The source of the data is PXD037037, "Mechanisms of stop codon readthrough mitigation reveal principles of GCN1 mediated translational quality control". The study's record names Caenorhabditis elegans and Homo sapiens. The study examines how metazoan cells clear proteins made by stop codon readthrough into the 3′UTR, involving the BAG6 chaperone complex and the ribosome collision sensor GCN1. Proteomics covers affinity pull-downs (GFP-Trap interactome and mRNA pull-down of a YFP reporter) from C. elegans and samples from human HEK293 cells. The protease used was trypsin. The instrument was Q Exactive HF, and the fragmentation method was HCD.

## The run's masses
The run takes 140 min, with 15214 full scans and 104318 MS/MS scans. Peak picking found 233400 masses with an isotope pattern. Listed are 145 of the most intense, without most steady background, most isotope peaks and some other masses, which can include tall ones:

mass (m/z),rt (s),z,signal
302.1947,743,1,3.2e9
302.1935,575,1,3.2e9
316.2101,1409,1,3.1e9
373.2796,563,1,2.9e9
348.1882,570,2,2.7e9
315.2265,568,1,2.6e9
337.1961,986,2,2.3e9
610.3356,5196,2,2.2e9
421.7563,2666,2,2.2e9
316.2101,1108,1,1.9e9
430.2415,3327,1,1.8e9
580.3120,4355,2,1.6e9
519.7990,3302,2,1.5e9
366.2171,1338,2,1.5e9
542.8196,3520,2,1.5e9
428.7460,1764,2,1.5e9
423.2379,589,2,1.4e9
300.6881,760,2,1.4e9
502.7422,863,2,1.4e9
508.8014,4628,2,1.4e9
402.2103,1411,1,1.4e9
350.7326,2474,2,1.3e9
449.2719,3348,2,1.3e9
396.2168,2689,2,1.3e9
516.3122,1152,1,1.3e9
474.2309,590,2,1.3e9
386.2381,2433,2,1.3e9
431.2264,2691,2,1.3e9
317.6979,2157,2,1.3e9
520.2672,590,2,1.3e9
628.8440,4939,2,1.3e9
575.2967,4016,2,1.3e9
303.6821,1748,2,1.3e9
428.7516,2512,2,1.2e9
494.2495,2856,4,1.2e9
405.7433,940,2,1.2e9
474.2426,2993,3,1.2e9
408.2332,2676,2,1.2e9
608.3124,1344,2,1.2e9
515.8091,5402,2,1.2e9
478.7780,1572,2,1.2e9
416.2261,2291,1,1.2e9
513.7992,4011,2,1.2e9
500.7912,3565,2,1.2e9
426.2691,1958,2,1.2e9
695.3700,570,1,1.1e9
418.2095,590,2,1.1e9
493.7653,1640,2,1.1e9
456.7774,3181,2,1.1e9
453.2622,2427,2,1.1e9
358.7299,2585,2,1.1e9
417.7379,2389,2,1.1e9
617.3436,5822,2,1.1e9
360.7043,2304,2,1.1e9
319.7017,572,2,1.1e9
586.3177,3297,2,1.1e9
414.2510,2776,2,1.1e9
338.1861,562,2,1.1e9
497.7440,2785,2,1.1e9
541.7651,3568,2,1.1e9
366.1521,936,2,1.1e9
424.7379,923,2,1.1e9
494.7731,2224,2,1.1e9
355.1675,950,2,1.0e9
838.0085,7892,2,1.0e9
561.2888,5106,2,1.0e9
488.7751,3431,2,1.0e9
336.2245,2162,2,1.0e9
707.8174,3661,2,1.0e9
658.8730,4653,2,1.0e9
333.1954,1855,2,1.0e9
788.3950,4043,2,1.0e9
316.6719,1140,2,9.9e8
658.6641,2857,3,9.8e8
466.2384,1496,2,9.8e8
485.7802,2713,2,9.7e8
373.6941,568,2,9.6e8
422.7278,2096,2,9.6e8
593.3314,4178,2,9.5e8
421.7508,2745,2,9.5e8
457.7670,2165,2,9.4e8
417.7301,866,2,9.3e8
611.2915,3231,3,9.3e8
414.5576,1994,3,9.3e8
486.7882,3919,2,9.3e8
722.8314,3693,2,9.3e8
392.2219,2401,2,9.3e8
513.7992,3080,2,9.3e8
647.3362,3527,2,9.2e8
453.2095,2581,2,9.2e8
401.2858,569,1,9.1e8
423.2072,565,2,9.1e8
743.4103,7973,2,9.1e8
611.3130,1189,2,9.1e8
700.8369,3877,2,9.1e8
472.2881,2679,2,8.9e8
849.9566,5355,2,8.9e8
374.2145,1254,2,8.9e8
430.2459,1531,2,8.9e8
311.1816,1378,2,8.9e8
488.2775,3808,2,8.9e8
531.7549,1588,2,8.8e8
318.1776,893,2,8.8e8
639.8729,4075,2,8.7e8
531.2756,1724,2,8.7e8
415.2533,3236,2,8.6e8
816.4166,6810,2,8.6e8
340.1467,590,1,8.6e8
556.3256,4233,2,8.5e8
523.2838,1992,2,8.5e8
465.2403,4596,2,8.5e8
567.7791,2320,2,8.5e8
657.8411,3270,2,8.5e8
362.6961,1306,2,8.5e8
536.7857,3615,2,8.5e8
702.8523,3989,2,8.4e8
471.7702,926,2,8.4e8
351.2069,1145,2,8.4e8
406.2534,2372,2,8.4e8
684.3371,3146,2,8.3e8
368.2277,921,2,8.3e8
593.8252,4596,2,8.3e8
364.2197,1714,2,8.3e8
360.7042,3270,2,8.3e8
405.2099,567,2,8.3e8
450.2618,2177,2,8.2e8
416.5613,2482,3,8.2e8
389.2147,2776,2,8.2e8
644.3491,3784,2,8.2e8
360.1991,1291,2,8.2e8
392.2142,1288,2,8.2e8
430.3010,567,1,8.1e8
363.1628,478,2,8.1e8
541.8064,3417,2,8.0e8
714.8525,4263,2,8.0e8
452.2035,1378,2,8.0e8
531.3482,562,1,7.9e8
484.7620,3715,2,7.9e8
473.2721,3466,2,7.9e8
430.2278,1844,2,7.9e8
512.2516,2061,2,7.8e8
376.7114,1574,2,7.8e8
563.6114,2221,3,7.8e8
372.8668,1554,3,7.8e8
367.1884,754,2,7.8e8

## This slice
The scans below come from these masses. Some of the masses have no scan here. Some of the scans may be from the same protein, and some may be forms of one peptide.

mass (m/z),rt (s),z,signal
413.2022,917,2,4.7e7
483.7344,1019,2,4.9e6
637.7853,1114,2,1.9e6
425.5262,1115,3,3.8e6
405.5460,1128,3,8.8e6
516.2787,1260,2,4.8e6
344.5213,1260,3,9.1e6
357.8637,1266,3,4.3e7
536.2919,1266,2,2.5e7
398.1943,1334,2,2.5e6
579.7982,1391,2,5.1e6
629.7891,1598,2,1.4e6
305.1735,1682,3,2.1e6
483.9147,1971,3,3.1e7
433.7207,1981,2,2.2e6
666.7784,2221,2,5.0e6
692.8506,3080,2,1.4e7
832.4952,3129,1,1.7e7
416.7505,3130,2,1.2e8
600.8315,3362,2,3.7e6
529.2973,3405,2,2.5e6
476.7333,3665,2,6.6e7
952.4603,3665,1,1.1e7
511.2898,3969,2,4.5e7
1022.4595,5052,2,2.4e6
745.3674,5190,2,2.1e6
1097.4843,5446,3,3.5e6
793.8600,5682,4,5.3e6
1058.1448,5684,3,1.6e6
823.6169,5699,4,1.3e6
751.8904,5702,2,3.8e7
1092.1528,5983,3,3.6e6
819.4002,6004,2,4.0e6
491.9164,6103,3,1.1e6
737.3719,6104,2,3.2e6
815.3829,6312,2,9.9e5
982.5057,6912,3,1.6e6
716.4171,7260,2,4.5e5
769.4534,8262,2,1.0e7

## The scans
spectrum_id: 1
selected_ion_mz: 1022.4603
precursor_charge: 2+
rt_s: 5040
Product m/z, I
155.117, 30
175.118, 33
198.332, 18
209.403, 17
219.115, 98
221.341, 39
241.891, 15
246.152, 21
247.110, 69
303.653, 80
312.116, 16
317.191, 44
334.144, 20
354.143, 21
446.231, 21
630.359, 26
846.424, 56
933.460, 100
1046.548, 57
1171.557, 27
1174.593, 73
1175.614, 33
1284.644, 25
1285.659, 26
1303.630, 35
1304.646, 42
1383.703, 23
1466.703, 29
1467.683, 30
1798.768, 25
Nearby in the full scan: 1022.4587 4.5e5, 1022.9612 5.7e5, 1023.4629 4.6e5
Likeliest peptide: M(ox)VSDEYEQLSSEALEAAR
Confidence: high
Source protein: Large ribosomal subunit protein uL16 (RPL10, P27635, Homo sapiens) (or a close relative)
Labelled peaks: 175.118 = y1 | 246.152 = y2 | 317.191 = y3 | 446.231 = y4 | 630.359 = y6 | 846.424 = y8 | 933.460 = y9 | 1046.548 = y10 | 1174.593 = y11 | 1303.630 = y12 | 1466.703 = y13 | 247.110 = b2 | 334.144 = b3 | 1798.768 = b16 | 1285.659 = y12-18 | 219.115 = a2

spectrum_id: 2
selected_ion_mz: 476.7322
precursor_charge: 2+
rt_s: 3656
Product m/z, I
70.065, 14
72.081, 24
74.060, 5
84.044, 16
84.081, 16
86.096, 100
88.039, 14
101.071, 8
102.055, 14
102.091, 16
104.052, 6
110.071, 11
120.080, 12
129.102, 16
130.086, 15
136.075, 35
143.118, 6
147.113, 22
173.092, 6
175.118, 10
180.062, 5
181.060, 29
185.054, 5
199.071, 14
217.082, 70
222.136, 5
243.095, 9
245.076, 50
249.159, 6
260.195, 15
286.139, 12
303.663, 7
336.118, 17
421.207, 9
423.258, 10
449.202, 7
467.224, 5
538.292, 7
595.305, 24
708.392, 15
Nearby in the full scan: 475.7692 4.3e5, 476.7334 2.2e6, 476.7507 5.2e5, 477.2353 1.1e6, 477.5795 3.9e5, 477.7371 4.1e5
Likeliest peptide: DELGDYLK
Confidence: high
Source protein: Large ribosomal subunit protein mL46 (MRPL46, Q9H2W6, Homo sapiens)
Labelled peaks: 147.113 = y1 | 260.195 = y2 | 423.258 = y3 | 538.292 = y4 | 595.305 = y5 | 708.392 = y6 | 245.076 = b2 | 129.102 = y1-18 | 130.086 = y1-17 | 88.039 = a1 | 217.082 = a2 | 286.139 = internal LGD | 336.118 = internal GDY | 449.202 = internal LGDY | 84.044 = imm E-18 | 84.081 = imm K-17 | 86.096 = imm L/I | 102.055 = imm E | 136.075 = imm Y

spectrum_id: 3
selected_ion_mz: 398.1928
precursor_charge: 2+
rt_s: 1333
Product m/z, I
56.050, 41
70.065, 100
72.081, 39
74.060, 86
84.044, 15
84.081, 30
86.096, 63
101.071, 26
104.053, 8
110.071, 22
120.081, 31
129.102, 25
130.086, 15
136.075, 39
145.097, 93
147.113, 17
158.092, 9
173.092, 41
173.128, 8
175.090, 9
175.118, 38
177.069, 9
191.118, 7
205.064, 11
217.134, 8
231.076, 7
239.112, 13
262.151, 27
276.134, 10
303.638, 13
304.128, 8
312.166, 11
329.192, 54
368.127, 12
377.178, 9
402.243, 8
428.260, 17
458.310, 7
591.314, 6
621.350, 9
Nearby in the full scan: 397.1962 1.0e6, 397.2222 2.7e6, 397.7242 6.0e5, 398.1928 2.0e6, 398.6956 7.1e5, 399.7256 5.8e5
Likeliest peptide: M(ox)GYVPGR
Confidence: high
Source protein: Tuftelin-interacting protein 11 (TFIP11, Q9UBB9, Homo sapiens)
Labelled peaks: 175.118 = y1 | 329.192 = y3 | 428.260 = y4 | 205.064 = b2 | 368.127 = b3 | 158.092 = y1-17 | 312.166 = y3-17 | 304.128 = b3-64 | 177.069 = a2 | 70.065 = imm P | 72.081 = imm V | 104.053 = imm M | 136.075 = imm Y

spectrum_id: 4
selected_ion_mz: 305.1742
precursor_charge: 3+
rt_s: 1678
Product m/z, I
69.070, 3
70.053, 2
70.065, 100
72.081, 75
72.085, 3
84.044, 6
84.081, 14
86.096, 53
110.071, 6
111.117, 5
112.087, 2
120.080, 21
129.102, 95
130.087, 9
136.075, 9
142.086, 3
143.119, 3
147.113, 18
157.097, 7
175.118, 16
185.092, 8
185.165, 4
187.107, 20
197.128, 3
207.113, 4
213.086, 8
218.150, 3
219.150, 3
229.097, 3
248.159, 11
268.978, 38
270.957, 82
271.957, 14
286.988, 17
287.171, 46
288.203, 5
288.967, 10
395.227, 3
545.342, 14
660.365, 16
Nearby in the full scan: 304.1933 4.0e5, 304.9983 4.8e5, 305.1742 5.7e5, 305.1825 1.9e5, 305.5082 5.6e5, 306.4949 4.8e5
Likeliest peptide: GVPDAK(cm)IR
Confidence: low
Source protein: Large ribosomal subunit protein uL16 (RPL10, P27635, Homo sapiens) (or a close relative), if the peptide is right
Labelled peaks: 175.118 = y1 | 288.203 = y2 | 545.342 = y4 | 660.365 = y5 | 157.097 = b2 | 129.102 = a2 | 185.092 = internal PD-28 | 197.128 = internal VP | 213.086 = internal PD | 70.065 = imm P | 72.081 = imm V | 86.096 = imm L/I | 112.087 = imm R-17

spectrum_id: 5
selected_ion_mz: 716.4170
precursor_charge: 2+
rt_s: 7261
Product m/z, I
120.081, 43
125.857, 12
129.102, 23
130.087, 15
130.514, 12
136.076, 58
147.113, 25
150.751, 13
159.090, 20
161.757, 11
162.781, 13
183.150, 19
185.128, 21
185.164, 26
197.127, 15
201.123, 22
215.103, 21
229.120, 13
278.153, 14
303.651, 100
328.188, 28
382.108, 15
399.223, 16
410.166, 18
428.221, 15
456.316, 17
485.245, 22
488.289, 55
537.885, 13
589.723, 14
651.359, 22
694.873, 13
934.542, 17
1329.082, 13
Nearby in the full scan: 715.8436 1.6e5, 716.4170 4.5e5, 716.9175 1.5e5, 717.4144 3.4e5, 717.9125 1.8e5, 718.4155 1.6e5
Likeliest peptide: VDLAVAIVYPLMK
Confidence: high
Source protein: Tuftelin-interacting protein 11 (TFIP11, Q9UBB9, Homo sapiens)
Labelled peaks: 147.113 = y1 | 278.153 = y2 | 488.289 = y4 | 651.359 = y5 | 934.542 = y8 | 215.103 = b2 | 328.188 = b3 | 399.223 = b4 | 129.102 = y1-18 | 130.087 = y1-17 | 136.076 = imm Y

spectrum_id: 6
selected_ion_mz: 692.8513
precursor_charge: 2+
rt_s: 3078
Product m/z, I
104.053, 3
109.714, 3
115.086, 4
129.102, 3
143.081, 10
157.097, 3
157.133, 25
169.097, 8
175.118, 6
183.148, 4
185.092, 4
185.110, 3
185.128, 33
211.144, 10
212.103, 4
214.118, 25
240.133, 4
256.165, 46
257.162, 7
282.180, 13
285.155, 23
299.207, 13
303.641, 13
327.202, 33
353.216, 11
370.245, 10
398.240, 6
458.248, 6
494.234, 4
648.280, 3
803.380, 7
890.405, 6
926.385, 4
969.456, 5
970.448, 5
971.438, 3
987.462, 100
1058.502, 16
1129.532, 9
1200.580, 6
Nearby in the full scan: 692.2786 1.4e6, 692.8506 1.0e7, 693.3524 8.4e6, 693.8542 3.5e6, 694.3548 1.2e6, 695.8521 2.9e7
Likeliest peptide: ALAAAPSSNGSPWR
Confidence: high
Source protein: Large ribosomal subunit protein mL46 (MRPL46, Q9H2W6, Homo sapiens)
Labelled peaks: 175.118 = y1 | 458.248 = y3 | 803.380 = y7 | 890.405 = y8 | 987.462 = y9 | 494.234 = y9^2+ | 1058.502 = y10 | 1129.532 = y11 | 1200.580 = y12 | 185.128 = b2 | 256.165 = b3 | 327.202 = b4 | 398.240 = b5 | 969.456 = y9-18 | 970.448 = y9-17 | 157.133 = a2 | 299.207 = a4 | 370.245 = a5 | 115.086 = internal AA-28 | 143.081 = internal AA | 157.097 = internal PS-28 | 169.097 = internal AP | 185.092 = internal PS | 214.118 = internal AAA | 240.133 = internal AAP

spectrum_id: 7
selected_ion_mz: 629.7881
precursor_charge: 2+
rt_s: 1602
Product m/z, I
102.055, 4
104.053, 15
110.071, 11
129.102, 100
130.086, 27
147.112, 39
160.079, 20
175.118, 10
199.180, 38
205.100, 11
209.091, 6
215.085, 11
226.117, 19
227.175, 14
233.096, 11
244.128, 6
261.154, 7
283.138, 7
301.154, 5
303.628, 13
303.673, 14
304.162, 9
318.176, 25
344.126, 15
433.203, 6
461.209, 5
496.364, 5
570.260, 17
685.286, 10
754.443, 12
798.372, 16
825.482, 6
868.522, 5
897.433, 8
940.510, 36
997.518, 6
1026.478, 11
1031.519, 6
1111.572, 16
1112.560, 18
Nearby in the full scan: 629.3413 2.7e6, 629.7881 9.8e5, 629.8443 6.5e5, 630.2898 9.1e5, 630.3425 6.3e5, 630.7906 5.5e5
Likeliest peptide: MTEVLDHEER
Confidence: high
Source protein: Tuftelin-interacting protein 11 (TFIP11, Q9UBB9, Homo sapiens)
Labelled peaks: 175.118 = y1 | 304.162 = y2 | 433.203 = y3 | 570.260 = y4 | 685.286 = y5 | 798.372 = y6 | 897.433 = y7 | 1026.478 = y8 | 233.096 = b2 | 461.209 = b4 | 215.085 = b2-18 | 344.126 = b3-18 | 205.100 = a2 | 102.055 = imm E | 104.053 = imm M | 110.071 = imm H

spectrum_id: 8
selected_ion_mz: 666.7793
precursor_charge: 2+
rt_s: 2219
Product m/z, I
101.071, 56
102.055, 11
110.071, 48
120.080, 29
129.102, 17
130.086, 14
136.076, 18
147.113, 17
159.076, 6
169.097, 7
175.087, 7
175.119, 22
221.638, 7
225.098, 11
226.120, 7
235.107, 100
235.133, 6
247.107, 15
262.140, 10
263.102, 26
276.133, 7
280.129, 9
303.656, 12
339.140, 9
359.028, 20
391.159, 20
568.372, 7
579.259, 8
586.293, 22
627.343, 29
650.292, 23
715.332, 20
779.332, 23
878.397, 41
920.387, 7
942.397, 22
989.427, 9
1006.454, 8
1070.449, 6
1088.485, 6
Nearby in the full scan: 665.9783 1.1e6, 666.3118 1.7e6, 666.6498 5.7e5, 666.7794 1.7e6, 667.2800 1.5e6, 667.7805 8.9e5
Likeliest peptide: DFQYEAM(ox)QER
Confidence: high
Source protein: Tuftelin-interacting protein 11 (TFIP11, Q9UBB9, Homo sapiens)
Labelled peaks: 175.119 = y1 | 579.259 = y4 | 650.292 = y5 | 779.332 = y6 | 942.397 = y7 | 1070.449 = y8 | 263.102 = b2 | 391.159 = b3 | 586.293 = y5-64 | 715.332 = y6-64 | 878.397 = y7-64 | 1006.454 = y8-64 | 235.107 = a2 | 276.133 = internal FQ | 101.071 = imm Q | 102.055 = imm E | 120.080 = imm F | 136.076 = imm Y

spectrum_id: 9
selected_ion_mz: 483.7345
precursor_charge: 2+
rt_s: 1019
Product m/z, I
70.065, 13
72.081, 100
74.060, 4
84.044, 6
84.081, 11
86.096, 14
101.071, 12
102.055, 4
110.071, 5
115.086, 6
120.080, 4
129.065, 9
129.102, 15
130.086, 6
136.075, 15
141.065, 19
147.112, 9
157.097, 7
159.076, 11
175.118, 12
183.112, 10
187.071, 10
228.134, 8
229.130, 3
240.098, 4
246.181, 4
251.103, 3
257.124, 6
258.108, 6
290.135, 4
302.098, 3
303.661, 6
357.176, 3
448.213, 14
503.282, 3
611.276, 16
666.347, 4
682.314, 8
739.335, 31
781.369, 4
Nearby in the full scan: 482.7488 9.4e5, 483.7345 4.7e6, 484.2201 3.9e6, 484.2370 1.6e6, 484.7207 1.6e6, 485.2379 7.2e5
Likeliest peptide: GAVGAYGSER
Confidence: high
Source protein: Tuftelin-interacting protein 11 (TFIP11, Q9UBB9, Homo sapiens)
Labelled peaks: 175.118 = y1 | 448.213 = y4 | 611.276 = y5 | 682.314 = y6 | 739.335 = y7 | 129.065 = b2 | 228.134 = b3 | 101.071 = a2 | 129.102 = internal VG-28 | 157.097 = internal VG | 72.081 = imm V | 84.044 = imm E-18 | 102.055 = imm E | 136.075 = imm Y

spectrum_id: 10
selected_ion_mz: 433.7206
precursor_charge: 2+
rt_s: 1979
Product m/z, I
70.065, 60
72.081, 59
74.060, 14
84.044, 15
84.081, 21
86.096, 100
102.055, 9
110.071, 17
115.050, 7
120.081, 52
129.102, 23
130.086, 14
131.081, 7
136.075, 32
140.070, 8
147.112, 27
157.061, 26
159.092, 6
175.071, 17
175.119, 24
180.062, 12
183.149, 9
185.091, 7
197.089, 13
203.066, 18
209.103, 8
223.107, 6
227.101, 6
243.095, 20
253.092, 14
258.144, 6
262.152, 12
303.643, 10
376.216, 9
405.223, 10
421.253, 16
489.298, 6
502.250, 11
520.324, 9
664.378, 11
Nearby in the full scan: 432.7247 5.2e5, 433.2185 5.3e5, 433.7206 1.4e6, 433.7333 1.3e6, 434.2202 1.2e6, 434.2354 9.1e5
Likeliest peptide: SDGVFVSR
Confidence: fairly high
Source protein: Rho GTPase-activating protein syd-1 (syd-1, Q86NH1, Caenorhabditis elegans)
Labelled peaks: 175.119 = y1 | 262.152 = y2 | 664.378 = y6 | 203.066 = b2 | 175.071 = a2 | 72.081 = imm V | 120.081 = imm F

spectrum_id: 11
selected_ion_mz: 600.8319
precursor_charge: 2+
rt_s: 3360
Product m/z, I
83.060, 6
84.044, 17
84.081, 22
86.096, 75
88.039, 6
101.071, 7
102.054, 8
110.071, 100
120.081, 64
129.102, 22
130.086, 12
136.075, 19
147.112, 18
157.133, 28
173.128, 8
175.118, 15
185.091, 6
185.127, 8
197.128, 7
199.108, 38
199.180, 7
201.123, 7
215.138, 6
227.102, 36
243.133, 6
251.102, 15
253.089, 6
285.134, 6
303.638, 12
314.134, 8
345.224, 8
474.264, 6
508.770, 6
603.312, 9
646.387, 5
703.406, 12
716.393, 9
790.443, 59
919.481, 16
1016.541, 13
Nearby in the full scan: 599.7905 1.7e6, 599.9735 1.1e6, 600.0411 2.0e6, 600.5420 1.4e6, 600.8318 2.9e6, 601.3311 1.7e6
Likeliest peptide: ALPESGSSLALR
Confidence: high
Source protein: Transmembrane protein 242 (TMEM242, Q9NWH2, Homo sapiens)
Labelled peaks: 175.118 = y1 | 646.387 = y6 | 703.406 = y7 | 790.443 = y8 | 919.481 = y9 | 1016.541 = y10 | 508.770 = y10^2+ | 185.127 = b2 | 157.133 = a2 | 314.134 = internal PES | 84.044 = imm E-18 | 86.096 = imm L/I | 102.054 = imm E

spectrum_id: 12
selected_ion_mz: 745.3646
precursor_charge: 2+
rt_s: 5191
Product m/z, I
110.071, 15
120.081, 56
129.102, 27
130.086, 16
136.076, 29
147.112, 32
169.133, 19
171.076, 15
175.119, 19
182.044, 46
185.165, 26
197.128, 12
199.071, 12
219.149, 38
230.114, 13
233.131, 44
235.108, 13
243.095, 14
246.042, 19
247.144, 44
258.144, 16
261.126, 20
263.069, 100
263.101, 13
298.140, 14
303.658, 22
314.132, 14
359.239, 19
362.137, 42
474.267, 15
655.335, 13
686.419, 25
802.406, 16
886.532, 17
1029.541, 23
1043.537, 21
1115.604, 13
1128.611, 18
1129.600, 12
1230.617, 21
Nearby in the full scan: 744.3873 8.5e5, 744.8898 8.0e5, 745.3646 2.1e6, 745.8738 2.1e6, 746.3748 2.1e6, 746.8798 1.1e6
Likeliest peptide: DM(ox)VVNLFHELEK
Confidence: fairly high
Source protein: Tuftelin-interacting protein 11 (TFIP11, Q9UBB9, Homo sapiens)
Labelled peaks: 147.112 = y1 | 655.335 = y5 | 802.406 = y6 | 1029.541 = y8 | 1128.611 = y9 | 263.069 = b2 | 362.137 = b3 | 129.102 = y1-18 | 130.086 = y1-17 | 258.144 = y2-18 | 199.071 = b2-64 | 298.140 = b3-64 | 110.071 = imm H | 120.081 = imm F
Probably mixed in: M(ox)LDNDSILVDAIR, charge 2, m/z 745.88; its peaks: 175.119 = y1 | 261.126 = b2 | 359.239 = y3 | 474.267 = y4 | 686.419 = y6 | 886.532 = y8 | 1115.604 = y10

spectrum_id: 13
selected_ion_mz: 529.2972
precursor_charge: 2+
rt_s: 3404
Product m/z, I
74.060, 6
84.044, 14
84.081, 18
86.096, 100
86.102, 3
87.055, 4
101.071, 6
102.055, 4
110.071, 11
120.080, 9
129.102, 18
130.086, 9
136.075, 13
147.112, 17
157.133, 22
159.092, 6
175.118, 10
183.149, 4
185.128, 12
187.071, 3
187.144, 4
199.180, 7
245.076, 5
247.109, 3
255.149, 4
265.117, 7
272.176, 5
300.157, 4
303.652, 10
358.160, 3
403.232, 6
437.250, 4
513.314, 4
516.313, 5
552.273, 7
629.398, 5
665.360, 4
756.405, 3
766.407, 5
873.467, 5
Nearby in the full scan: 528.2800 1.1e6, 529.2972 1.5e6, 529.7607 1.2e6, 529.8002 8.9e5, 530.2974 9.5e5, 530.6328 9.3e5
Likeliest peptide: LADELINAAK
Confidence: high
Source protein: Small ribosomal subunit protein uS7 (RPS5, P46782, Homo sapiens) (or a close relative)
Labelled peaks: 147.112 = y1 | 403.232 = y4 | 516.313 = y5 | 629.398 = y6 | 873.467 = y8 | 185.128 = b2 | 300.157 = b3 | 129.102 = y1-18 | 130.086 = y1-17 | 157.133 = a2 | 187.071 = internal AD | 245.076 = internal DE | 358.160 = internal DEL | 84.044 = imm E-18 | 84.081 = imm K-17 | 86.096 = imm L/I | 87.055 = imm N | 102.055 = imm E

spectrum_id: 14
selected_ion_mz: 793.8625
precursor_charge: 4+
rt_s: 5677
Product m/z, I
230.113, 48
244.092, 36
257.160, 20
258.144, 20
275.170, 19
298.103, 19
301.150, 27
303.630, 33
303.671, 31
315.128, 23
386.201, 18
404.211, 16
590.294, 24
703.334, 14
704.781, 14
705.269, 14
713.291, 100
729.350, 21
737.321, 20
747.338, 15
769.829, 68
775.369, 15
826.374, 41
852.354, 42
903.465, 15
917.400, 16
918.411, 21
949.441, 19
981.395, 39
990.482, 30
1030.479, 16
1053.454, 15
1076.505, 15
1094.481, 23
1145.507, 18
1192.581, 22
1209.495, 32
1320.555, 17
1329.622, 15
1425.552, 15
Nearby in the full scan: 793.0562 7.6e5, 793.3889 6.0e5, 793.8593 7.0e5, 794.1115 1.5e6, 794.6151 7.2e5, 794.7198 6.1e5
Likeliest peptide: KADLHDEEDEQDILLAQDLEDM(ox)WEQK
Confidence: fairly high
Source protein: Large ribosomal subunit protein mL46 (MRPL46, Q9H2W6, Homo sapiens)
Labelled peaks: 275.170 = y2 | 404.211 = y3 | 590.294 = y4 | 737.321 = y5 | 852.354 = y6 | 981.395 = y7 | 1094.481 = y8 | 1209.495 = y9 | 1053.454 = b9 | 1425.552 = b12 | 713.291 = b12^2+ | 769.829 = b13^2+ | 826.374 = b14^2+ | 257.160 = y2-18 | 258.144 = y2-17 | 386.201 = y3-18 | 917.400 = y7-64 | 1030.479 = y8-64 | 1145.507 = y9-64 | 1320.555 = y10-17 | 704.781 = b12-17^2+ | 244.092 = internal QD | 315.128 = internal AQD

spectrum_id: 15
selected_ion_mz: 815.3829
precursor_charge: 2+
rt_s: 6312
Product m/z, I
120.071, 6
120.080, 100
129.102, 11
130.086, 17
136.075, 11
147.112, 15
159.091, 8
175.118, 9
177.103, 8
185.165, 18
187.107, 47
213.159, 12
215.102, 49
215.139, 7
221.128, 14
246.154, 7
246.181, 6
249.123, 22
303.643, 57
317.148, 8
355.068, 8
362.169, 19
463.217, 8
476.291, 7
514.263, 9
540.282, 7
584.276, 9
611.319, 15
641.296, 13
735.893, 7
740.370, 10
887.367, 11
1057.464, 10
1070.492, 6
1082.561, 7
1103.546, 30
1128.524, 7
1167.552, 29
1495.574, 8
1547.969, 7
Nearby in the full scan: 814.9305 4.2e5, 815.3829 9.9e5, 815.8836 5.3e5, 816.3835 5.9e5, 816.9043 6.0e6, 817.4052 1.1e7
Likeliest peptide: DVFTPGSWEAFM(ox)VK
Confidence: high
Source protein: Tuftelin-interacting protein 11 (TFIP11, Q9UBB9, Homo sapiens)
Labelled peaks: 147.112 = y1 | 246.181 = y2 | 540.282 = y4 | 611.319 = y5 | 1070.492 = y9 | 1167.552 = y10 | 584.276 = y10^2+ | 215.102 = b2 | 362.169 = b3 | 463.217 = b4 | 129.102 = y1-18 | 130.086 = y1-17 | 1103.546 = y10-64 | 187.107 = a2 | 221.128 = internal FT-28 | 249.123 = internal FT | 120.080 = imm F | 159.091 = imm W

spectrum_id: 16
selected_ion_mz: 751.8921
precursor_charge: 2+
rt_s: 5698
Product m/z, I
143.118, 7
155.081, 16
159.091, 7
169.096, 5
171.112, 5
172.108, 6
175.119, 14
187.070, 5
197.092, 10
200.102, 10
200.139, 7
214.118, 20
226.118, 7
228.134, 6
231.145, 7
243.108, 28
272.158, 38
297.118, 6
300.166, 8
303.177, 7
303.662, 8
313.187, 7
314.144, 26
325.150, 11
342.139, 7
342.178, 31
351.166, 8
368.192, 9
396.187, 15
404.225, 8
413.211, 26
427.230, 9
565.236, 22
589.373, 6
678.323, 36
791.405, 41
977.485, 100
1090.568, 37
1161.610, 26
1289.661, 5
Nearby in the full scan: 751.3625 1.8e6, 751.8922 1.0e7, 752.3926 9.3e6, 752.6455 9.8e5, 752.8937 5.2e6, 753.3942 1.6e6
Likeliest peptide: not identified

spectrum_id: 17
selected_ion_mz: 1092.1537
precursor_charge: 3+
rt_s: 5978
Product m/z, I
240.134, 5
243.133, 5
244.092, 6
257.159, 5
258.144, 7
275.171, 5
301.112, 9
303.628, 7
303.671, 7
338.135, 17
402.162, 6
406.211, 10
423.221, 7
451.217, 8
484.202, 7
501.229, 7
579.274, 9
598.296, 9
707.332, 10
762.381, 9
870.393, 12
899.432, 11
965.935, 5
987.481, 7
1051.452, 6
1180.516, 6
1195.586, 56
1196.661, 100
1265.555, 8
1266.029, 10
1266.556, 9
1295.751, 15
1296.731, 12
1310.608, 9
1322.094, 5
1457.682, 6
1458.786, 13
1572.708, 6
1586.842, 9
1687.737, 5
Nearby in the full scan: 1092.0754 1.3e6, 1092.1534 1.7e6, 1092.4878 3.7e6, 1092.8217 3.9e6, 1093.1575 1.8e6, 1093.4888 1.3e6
Likeliest peptide: VTGNEMLGLEEGDLEDDFDPAQHDQLMQK
Confidence: high
Source protein: Protein KRI1 homolog (KRI1, Q8N9T8, Homo sapiens)
Labelled peaks: 275.171 = y2 | 406.211 = y3 | 762.381 = y6 | 899.432 = y7 | 1195.586 = y10 | 598.296 = y10^2+ | 1310.608 = y11 | 1457.682 = y12 | 1572.708 = y13 | 1687.737 = y14 | 1051.452 = y18^2+ | 1265.555 = y22^2+ | 1322.094 = y23^2+ | 258.144 = b3 | 501.229 = b5 | 257.159 = y2-18 | 240.134 = b3-18 | 484.202 = b5-17 | 301.112 = internal GNE | 402.162 = internal TGNE

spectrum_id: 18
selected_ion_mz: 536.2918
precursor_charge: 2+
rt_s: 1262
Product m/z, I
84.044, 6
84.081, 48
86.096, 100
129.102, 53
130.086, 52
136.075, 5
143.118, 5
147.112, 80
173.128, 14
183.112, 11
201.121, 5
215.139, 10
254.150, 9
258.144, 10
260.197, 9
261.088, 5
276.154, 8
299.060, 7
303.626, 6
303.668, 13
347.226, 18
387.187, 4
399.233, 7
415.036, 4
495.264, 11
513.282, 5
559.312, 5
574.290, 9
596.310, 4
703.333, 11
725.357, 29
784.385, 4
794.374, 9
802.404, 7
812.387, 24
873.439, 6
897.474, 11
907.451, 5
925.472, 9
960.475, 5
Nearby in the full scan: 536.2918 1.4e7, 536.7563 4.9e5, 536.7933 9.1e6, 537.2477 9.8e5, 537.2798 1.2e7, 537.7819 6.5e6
Likeliest peptide: EIRNPDSLK
Confidence: high
Source protein: Protein KRI1 homolog (KRI1, Q8N9T8, Homo sapiens)
Labelled peaks: 147.112 = y1 | 260.197 = y2 | 347.226 = y3 | 559.312 = y5 | 399.233 = b3 | 513.282 = b4 | 725.357 = b6 | 812.387 = b7 | 925.472 = b8 | 129.102 = y1-18 | 130.086 = y1-17 | 495.264 = b4-18 | 794.374 = b7-18 | 215.139 = a2 | 897.474 = a8 | 173.128 = internal SL-28 | 183.112 = internal SL-18 | 201.121 = internal SL | 84.044 = imm E-18 | 84.081 = imm K-17 | 86.096 = imm L/I

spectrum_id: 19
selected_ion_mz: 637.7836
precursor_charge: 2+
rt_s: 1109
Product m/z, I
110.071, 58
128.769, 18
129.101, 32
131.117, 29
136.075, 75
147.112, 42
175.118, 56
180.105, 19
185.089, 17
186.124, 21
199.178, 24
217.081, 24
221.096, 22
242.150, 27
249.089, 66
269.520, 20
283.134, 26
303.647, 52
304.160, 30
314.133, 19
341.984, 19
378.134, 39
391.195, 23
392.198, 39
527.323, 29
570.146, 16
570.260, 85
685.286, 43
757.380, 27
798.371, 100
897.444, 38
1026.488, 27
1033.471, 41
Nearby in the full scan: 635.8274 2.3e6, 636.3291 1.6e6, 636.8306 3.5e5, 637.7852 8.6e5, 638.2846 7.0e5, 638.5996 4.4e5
Relative to scan 7, the neutral mass is about 15.99 Da heavier. Recurring here: scan 7's y1, y2, y4, y5, y6, y7 and y8. Shifted by that mass: scan 7's b2 to 249.089.
Likeliest peptide: M(ox)TEVLDHEER
Confidence: high
Source protein: Tuftelin-interacting protein 11 (TFIP11, Q9UBB9, Homo sapiens)
Labelled peaks: 175.118 = y1 | 304.160 = y2 | 570.260 = y4 | 685.286 = y5 | 798.371 = y6 | 897.444 = y7 | 1026.488 = y8 | 249.089 = b2 | 378.134 = b3 | 185.089 = b2-64 | 314.133 = b3-64 | 221.096 = a2 | 110.071 = imm H

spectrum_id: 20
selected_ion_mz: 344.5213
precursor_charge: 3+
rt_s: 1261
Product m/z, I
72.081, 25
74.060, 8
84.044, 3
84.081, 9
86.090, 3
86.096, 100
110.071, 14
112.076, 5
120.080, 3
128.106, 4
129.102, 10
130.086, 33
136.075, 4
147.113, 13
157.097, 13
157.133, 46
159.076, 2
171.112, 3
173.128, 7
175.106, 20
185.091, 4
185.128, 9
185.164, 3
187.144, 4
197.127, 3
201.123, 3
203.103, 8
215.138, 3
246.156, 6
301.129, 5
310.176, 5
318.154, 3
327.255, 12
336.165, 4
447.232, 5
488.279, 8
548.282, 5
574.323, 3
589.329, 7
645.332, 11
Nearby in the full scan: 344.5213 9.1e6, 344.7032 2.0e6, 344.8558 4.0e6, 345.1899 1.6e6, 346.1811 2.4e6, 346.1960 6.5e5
Likeliest peptide: ALTTPTHYK
Confidence: high
Source protein: Nuclear pore complex protein Nup98-Nup96 (NUP98, P52948, Homo sapiens)
Labelled peaks: 147.113 = y1 | 74.060 = y1^2+ | 310.176 = y2 | 447.232 = y3 | 548.282 = y4 | 645.332 = y5 | 185.128 = b2 | 129.102 = y1-18 | 130.086 = y1-17 | 157.133 = a2 | 175.106 = internal TT-28 | 185.091 = internal TT-18 | 187.144 = internal LT-28 | 197.127 = internal LT-18 | 203.103 = internal TT | 215.138 = internal LT | 301.129 = internal HY | 318.154 = internal PTH-18 | 336.165 = internal PTH | 84.081 = imm K-17 | 86.096 = imm L/I | 110.071 = imm H | 136.075 = imm Y

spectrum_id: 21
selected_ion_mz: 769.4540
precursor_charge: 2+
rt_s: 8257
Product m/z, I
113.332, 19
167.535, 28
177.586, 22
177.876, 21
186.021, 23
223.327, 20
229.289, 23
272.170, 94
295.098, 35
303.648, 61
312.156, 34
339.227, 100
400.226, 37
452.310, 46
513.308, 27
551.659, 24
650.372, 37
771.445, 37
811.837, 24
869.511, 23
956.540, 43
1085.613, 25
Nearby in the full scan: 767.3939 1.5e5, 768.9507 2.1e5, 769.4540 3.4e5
Likeliest peptide: no confident match

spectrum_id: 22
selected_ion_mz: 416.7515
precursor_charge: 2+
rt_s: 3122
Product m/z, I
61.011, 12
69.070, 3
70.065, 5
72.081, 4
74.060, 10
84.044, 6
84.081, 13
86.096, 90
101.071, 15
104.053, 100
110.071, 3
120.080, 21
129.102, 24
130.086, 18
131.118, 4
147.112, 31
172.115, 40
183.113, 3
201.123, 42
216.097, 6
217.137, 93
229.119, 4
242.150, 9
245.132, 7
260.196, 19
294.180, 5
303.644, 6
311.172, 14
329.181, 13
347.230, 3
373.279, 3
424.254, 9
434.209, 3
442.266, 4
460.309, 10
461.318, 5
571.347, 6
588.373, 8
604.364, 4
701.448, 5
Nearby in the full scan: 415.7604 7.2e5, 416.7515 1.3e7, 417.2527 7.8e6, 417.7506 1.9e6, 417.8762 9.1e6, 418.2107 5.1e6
Likeliest peptide: MLQSIIK
Confidence: fairly high
Other candidates: MLQSLLK (very low)
Mass alone cannot separate the I and L versions.
Source protein: ATP synthase F(0) complex subunit j, mitochondrial (ATP5MJ, P56378, Homo sapiens) (or a close relative)
Labelled peaks (first sequence): 147.112 = y1 | 260.196 = y2 | 373.279 = y3 | 460.309 = y4 | 588.373 = y5 | 701.448 = y6 | 245.132 = b2 | 129.102 = y1-18 | 130.086 = y1-17 | 571.347 = y5-17 | 217.137 = a2 | 183.113 = internal SI-18 | 201.123 = internal SI | 216.097 = internal QS | 242.150 = internal LQ | 311.172 = internal LQS-18 | 329.181 = internal LQS | 442.266 = internal LQSI | 84.044 = imm Q-17 | 84.081 = imm K-17 | 86.096 = imm L/I | 101.071 = imm Q | 104.053 = imm M

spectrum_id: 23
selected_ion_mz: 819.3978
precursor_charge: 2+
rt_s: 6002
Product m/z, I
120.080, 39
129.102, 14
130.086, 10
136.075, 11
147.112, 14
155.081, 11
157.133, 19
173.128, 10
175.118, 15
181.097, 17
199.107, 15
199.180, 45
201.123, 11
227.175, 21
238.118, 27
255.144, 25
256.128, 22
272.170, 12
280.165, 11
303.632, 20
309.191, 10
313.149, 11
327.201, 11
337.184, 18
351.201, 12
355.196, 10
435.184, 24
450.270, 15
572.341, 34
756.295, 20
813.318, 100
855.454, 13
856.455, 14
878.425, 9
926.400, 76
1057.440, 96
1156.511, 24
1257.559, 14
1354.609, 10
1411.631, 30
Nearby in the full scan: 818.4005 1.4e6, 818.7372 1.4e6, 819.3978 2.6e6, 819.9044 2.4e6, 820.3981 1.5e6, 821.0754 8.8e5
Likeliest peptide: no reliable match

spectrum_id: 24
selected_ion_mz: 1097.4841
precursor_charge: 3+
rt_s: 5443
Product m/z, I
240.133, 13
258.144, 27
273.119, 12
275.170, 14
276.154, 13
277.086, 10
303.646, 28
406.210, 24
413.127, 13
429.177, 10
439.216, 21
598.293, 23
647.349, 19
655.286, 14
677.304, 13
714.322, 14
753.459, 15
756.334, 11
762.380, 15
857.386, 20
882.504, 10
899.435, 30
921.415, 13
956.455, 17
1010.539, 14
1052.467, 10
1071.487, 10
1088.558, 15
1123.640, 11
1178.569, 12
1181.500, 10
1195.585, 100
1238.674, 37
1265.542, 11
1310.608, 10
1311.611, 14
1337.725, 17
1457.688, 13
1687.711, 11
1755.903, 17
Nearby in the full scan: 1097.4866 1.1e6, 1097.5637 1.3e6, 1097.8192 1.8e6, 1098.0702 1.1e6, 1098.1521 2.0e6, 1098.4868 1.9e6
Against scan 17, this peptide measures about 15.99 Da heavier. The peaks in common include scan 17's y6, y7, y10, y10^2+, y11, y12, y14 and y22^2+.
Likeliest peptide: VTGNEM(ox)LGLEEGDLEDDFDPAQHDQLMQK
Confidence: fairly high
Source protein: Protein KRI1 homolog (KRI1, Q8N9T8, Homo sapiens)
Labelled peaks: 275.170 = y2 | 406.210 = y3 | 647.349 = y5 | 762.380 = y6 | 899.435 = y7 | 1195.585 = y10 | 598.293 = y10^2+ | 1310.608 = y11 | 1457.688 = y12 | 1687.711 = y14 | 1265.542 = y22^2+ | 258.144 = b3 | 1178.569 = y10-17 | 240.133 = b3-18 | 273.119 = internal TGN | 277.086 = internal EM(ox) | 1311.611 = y11 13C

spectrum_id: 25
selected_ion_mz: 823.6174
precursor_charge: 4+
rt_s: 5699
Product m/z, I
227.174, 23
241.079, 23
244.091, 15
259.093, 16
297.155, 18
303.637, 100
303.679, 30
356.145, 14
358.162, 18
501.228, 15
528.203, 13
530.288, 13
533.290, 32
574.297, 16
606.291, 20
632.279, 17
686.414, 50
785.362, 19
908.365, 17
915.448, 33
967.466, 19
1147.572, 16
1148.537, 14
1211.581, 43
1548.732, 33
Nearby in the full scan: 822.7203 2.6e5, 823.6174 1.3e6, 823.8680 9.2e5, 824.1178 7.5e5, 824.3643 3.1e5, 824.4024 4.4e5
Likeliest peptide: VTGNEMLGLEEGDLEDDFDPAQHDQLM(ox)QK picked at isotope +1
Confidence: low
Source protein: Protein KRI1 homolog (KRI1, Q8N9T8, Homo sapiens), if the peptide is right
Labelled peaks: 1211.581 = y10 | 606.291 = y10^2+ | 501.228 = b5 | 915.448 = b9 | 574.297 = y10-64^2+ | 908.365 = y15-17^2+ | 297.155 = internal PAQ | 358.162 = internal DLE

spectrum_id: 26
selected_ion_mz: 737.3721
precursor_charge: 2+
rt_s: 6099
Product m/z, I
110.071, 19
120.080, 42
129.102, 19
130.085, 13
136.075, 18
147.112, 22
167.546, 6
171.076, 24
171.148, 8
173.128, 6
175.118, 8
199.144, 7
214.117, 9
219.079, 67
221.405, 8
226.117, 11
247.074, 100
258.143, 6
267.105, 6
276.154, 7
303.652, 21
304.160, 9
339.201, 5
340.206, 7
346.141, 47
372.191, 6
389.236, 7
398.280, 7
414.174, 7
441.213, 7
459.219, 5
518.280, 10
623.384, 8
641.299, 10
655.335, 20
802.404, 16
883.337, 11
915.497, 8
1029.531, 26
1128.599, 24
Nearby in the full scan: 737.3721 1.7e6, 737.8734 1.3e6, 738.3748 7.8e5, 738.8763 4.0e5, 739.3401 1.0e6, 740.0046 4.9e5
Against scan 12, this peptide measures about 15.98 Da lighter. The peaks in common include scan 12's y1, y5, y6, y8 and y9.
Likeliest peptide: DMVVNLFHELEK
Confidence: high
Source protein: Tuftelin-interacting protein 11 (TFIP11, Q9UBB9, Homo sapiens)
Labelled peaks: 147.112 = y1 | 276.154 = y2 | 389.236 = y3 | 518.280 = y4 | 655.335 = y5 | 802.404 = y6 | 915.497 = y7 | 1029.531 = y8 | 1128.599 = y9 | 247.074 = b2 | 346.141 = b3 | 129.102 = y1-18 | 130.085 = y1-17 | 258.143 = y2-18 | 219.079 = a2 | 171.148 = internal VV-28 | 199.144 = internal VV | 214.117 = internal VN | 267.105 = internal HE | 414.174 = internal FHE | 110.071 = imm H | 120.080 = imm F

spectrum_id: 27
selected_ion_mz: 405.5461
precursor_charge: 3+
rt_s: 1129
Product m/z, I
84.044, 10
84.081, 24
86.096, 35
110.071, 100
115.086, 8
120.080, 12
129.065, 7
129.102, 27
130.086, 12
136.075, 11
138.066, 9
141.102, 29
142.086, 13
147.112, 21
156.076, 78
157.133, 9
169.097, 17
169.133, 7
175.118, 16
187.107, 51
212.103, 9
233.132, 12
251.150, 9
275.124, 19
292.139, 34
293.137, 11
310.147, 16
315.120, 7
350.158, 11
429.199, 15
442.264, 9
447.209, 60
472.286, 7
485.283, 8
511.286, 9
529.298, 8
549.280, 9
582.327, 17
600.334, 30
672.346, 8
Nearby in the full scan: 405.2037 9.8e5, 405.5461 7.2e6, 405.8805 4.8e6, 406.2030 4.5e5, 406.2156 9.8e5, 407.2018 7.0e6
Likeliest peptide: ALK(cm)ASAPAPGHH
Confidence: medium
Source protein: ATP synthase F(0) complex subunit j, mitochondrial (ATP5MJ, P56378, Homo sapiens), if the peptide is right
Labelled peaks: 156.076 = y1 | 293.137 = y2 | 350.158 = y3 | 447.209 = y4 | 442.264 = b4 | 529.298 = b5 | 600.334 = b6 | 138.066 = y1-18 | 275.124 = y2-18 | 429.199 = y4-18 | 511.286 = b5-18 | 582.327 = b6-18 | 157.133 = a2 | 141.102 = internal AP-28 | 169.097 = internal AP | 292.139 = internal PGH | 86.096 = imm L/I | 110.071 = imm H

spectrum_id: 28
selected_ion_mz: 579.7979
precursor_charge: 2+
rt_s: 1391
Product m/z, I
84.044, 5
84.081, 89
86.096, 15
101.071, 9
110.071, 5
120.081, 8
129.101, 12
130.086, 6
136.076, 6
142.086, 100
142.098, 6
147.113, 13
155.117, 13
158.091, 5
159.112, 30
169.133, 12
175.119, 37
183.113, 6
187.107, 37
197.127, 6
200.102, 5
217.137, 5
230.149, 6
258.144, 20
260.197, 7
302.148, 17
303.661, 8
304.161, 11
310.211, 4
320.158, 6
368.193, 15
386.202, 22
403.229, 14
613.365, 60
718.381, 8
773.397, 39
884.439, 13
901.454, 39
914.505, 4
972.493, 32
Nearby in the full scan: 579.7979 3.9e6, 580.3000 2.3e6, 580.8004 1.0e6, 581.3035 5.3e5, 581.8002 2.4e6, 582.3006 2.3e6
Likeliest peptide: K(cm)AQC(cam)PIVER
Confidence: medium
Source protein: Small ribosomal subunit protein uS7 (RPS5, P46782, Homo sapiens), if the peptide is right
Labelled peaks: 175.119 = y1 | 304.161 = y2 | 403.229 = y3 | 613.365 = y5 | 773.397 = y6 | 901.454 = y7 | 972.493 = y8 | 258.144 = b2 | 386.202 = b3 | 158.091 = y1-17 | 368.193 = b3-18 | 159.112 = a1 | 230.149 = a2 | 200.102 = internal AQ | 310.211 = internal PIV | 84.044 = imm E-18 | 86.096 = imm L/I | 101.071 = imm Q

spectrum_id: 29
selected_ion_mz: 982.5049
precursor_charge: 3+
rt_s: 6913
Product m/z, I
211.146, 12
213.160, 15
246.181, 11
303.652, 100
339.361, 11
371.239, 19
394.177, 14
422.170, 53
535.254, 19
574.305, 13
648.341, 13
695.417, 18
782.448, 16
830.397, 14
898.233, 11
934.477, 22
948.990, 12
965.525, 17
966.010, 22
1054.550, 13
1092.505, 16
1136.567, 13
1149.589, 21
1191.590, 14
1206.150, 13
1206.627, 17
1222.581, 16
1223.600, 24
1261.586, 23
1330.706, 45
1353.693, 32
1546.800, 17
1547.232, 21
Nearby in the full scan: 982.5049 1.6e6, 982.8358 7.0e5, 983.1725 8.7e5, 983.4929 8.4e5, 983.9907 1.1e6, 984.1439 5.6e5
Likeliest peptide: Q(-nh3)YFLLSSQVGLHPEYREDLEALQVK
Confidence: very low
Source protein: Exostosin-2 (EXT2, Q93063, Homo sapiens), if the peptide is right
Labelled peaks: 246.181 = y2 | 948.990 = y16^2+ | 1149.589 = y20^2+ | 1206.150 = y21^2+ | 422.170 = b3 | 535.254 = b4 | 648.341 = b5 | 394.177 = a3

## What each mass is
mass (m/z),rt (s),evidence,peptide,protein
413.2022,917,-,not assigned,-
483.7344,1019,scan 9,GAVGAYGSER,TFIP11
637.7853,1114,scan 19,M(ox)TEVLDHEER,TFIP11
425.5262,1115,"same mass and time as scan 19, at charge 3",M(ox)TEVLDHEER,TFIP11
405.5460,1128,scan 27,ALK(cm)ASAPAPGHH (uncertain),"ATP5MJ, if the peptide is right"
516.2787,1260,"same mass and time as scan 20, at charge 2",ALTTPTHYK,NUP98
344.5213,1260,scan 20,ALTTPTHYK,NUP98
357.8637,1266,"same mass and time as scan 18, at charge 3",EIRNPDSLK,KRI1
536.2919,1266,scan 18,EIRNPDSLK,KRI1
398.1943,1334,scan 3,M(ox)GYVPGR,TFIP11
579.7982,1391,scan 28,K(cm)AQC(cam)PIVER (uncertain),"RPS5, if the peptide is right"
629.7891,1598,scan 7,MTEVLDHEER,TFIP11
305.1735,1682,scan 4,GVPDAK(cm)IR (uncertain),"RPL10 (or a close relative), if the peptide is right"
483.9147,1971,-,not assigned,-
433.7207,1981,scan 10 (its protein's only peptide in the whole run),SDGVFVSR,syd-1 (rests on one peptide)
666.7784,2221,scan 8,DFQYEAM(ox)QER,TFIP11
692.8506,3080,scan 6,ALAAAPSSNGSPWR,MRPL46
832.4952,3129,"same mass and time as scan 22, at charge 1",MLQSIIK,ATP5MJ (or a close relative)
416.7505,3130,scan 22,MLQSIIK,ATP5MJ (or a close relative)
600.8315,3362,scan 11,ALPESGSSLALR,TMEM242
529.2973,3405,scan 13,LADELINAAK,RPS5 (or a close relative)
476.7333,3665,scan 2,DELGDYLK,MRPL46
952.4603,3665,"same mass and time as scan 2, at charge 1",DELGDYLK,MRPL46
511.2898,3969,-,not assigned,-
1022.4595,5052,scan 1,M(ox)VSDEYEQLSSEALEAAR,RPL10 (or a close relative)
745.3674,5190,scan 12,DM(ox)VVNLFHELEK,TFIP11
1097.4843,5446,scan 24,VTGNEM(ox)LGLEEGDLEDDFDPAQHDQLMQK,KRI1
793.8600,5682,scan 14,KADLHDEEDEQDILLAQDLEDM(ox)WEQK,MRPL46
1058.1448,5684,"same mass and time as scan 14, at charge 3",KADLHDEEDEQDILLAQDLEDM(ox)WEQK,MRPL46
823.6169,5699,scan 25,VTGNEMLGLEEGDLEDDFDPAQHDQLM(ox)QK picked at isotope +1 (uncertain),"KRI1, if the peptide is right"
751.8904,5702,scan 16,not assigned,-
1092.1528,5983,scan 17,VTGNEMLGLEEGDLEDDFDPAQHDQLMQK,KRI1
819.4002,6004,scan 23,not assigned,-
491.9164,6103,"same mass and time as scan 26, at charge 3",DMVVNLFHELEK,TFIP11
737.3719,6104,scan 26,DMVVNLFHELEK,TFIP11
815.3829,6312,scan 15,DVFTPGSWEAFM(ox)VK,TFIP11
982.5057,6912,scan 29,Q(-nh3)YFLLSSQVGLHPEYREDLEALQVK (only a guess),"EXT2, if the peptide is right"
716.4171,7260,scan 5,VDLAVAIVYPLMK,TFIP11
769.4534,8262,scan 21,not assigned,-

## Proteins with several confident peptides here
- Scans 2, 6 and 14: 3 peptides of Large ribosomal subunit protein mL46 (MRPL46, Q9H2W6, Homo sapiens). These scans cover residues 33-46, 102-127 and 258-265 of its 279 residues.
- Scans 3, 5, 7, 8, 9, 12, 15, 19 and 26: 7 peptides of Tuftelin-interacting protein 11 (TFIP11, Q9UBB9, Homo sapiens). These scans cover residues 160-166, 188-197, 347-368, 421-433, 597-610 and 742-751 of its 837 residues.
- Scans 17, 18 and 24: 2 peptides of Protein KRI1 homolog (KRI1, Q8N9T8, Homo sapiens). These scans cover residues 211-219 and 371-399 of its 703 residues. Scan 25 may belong here too.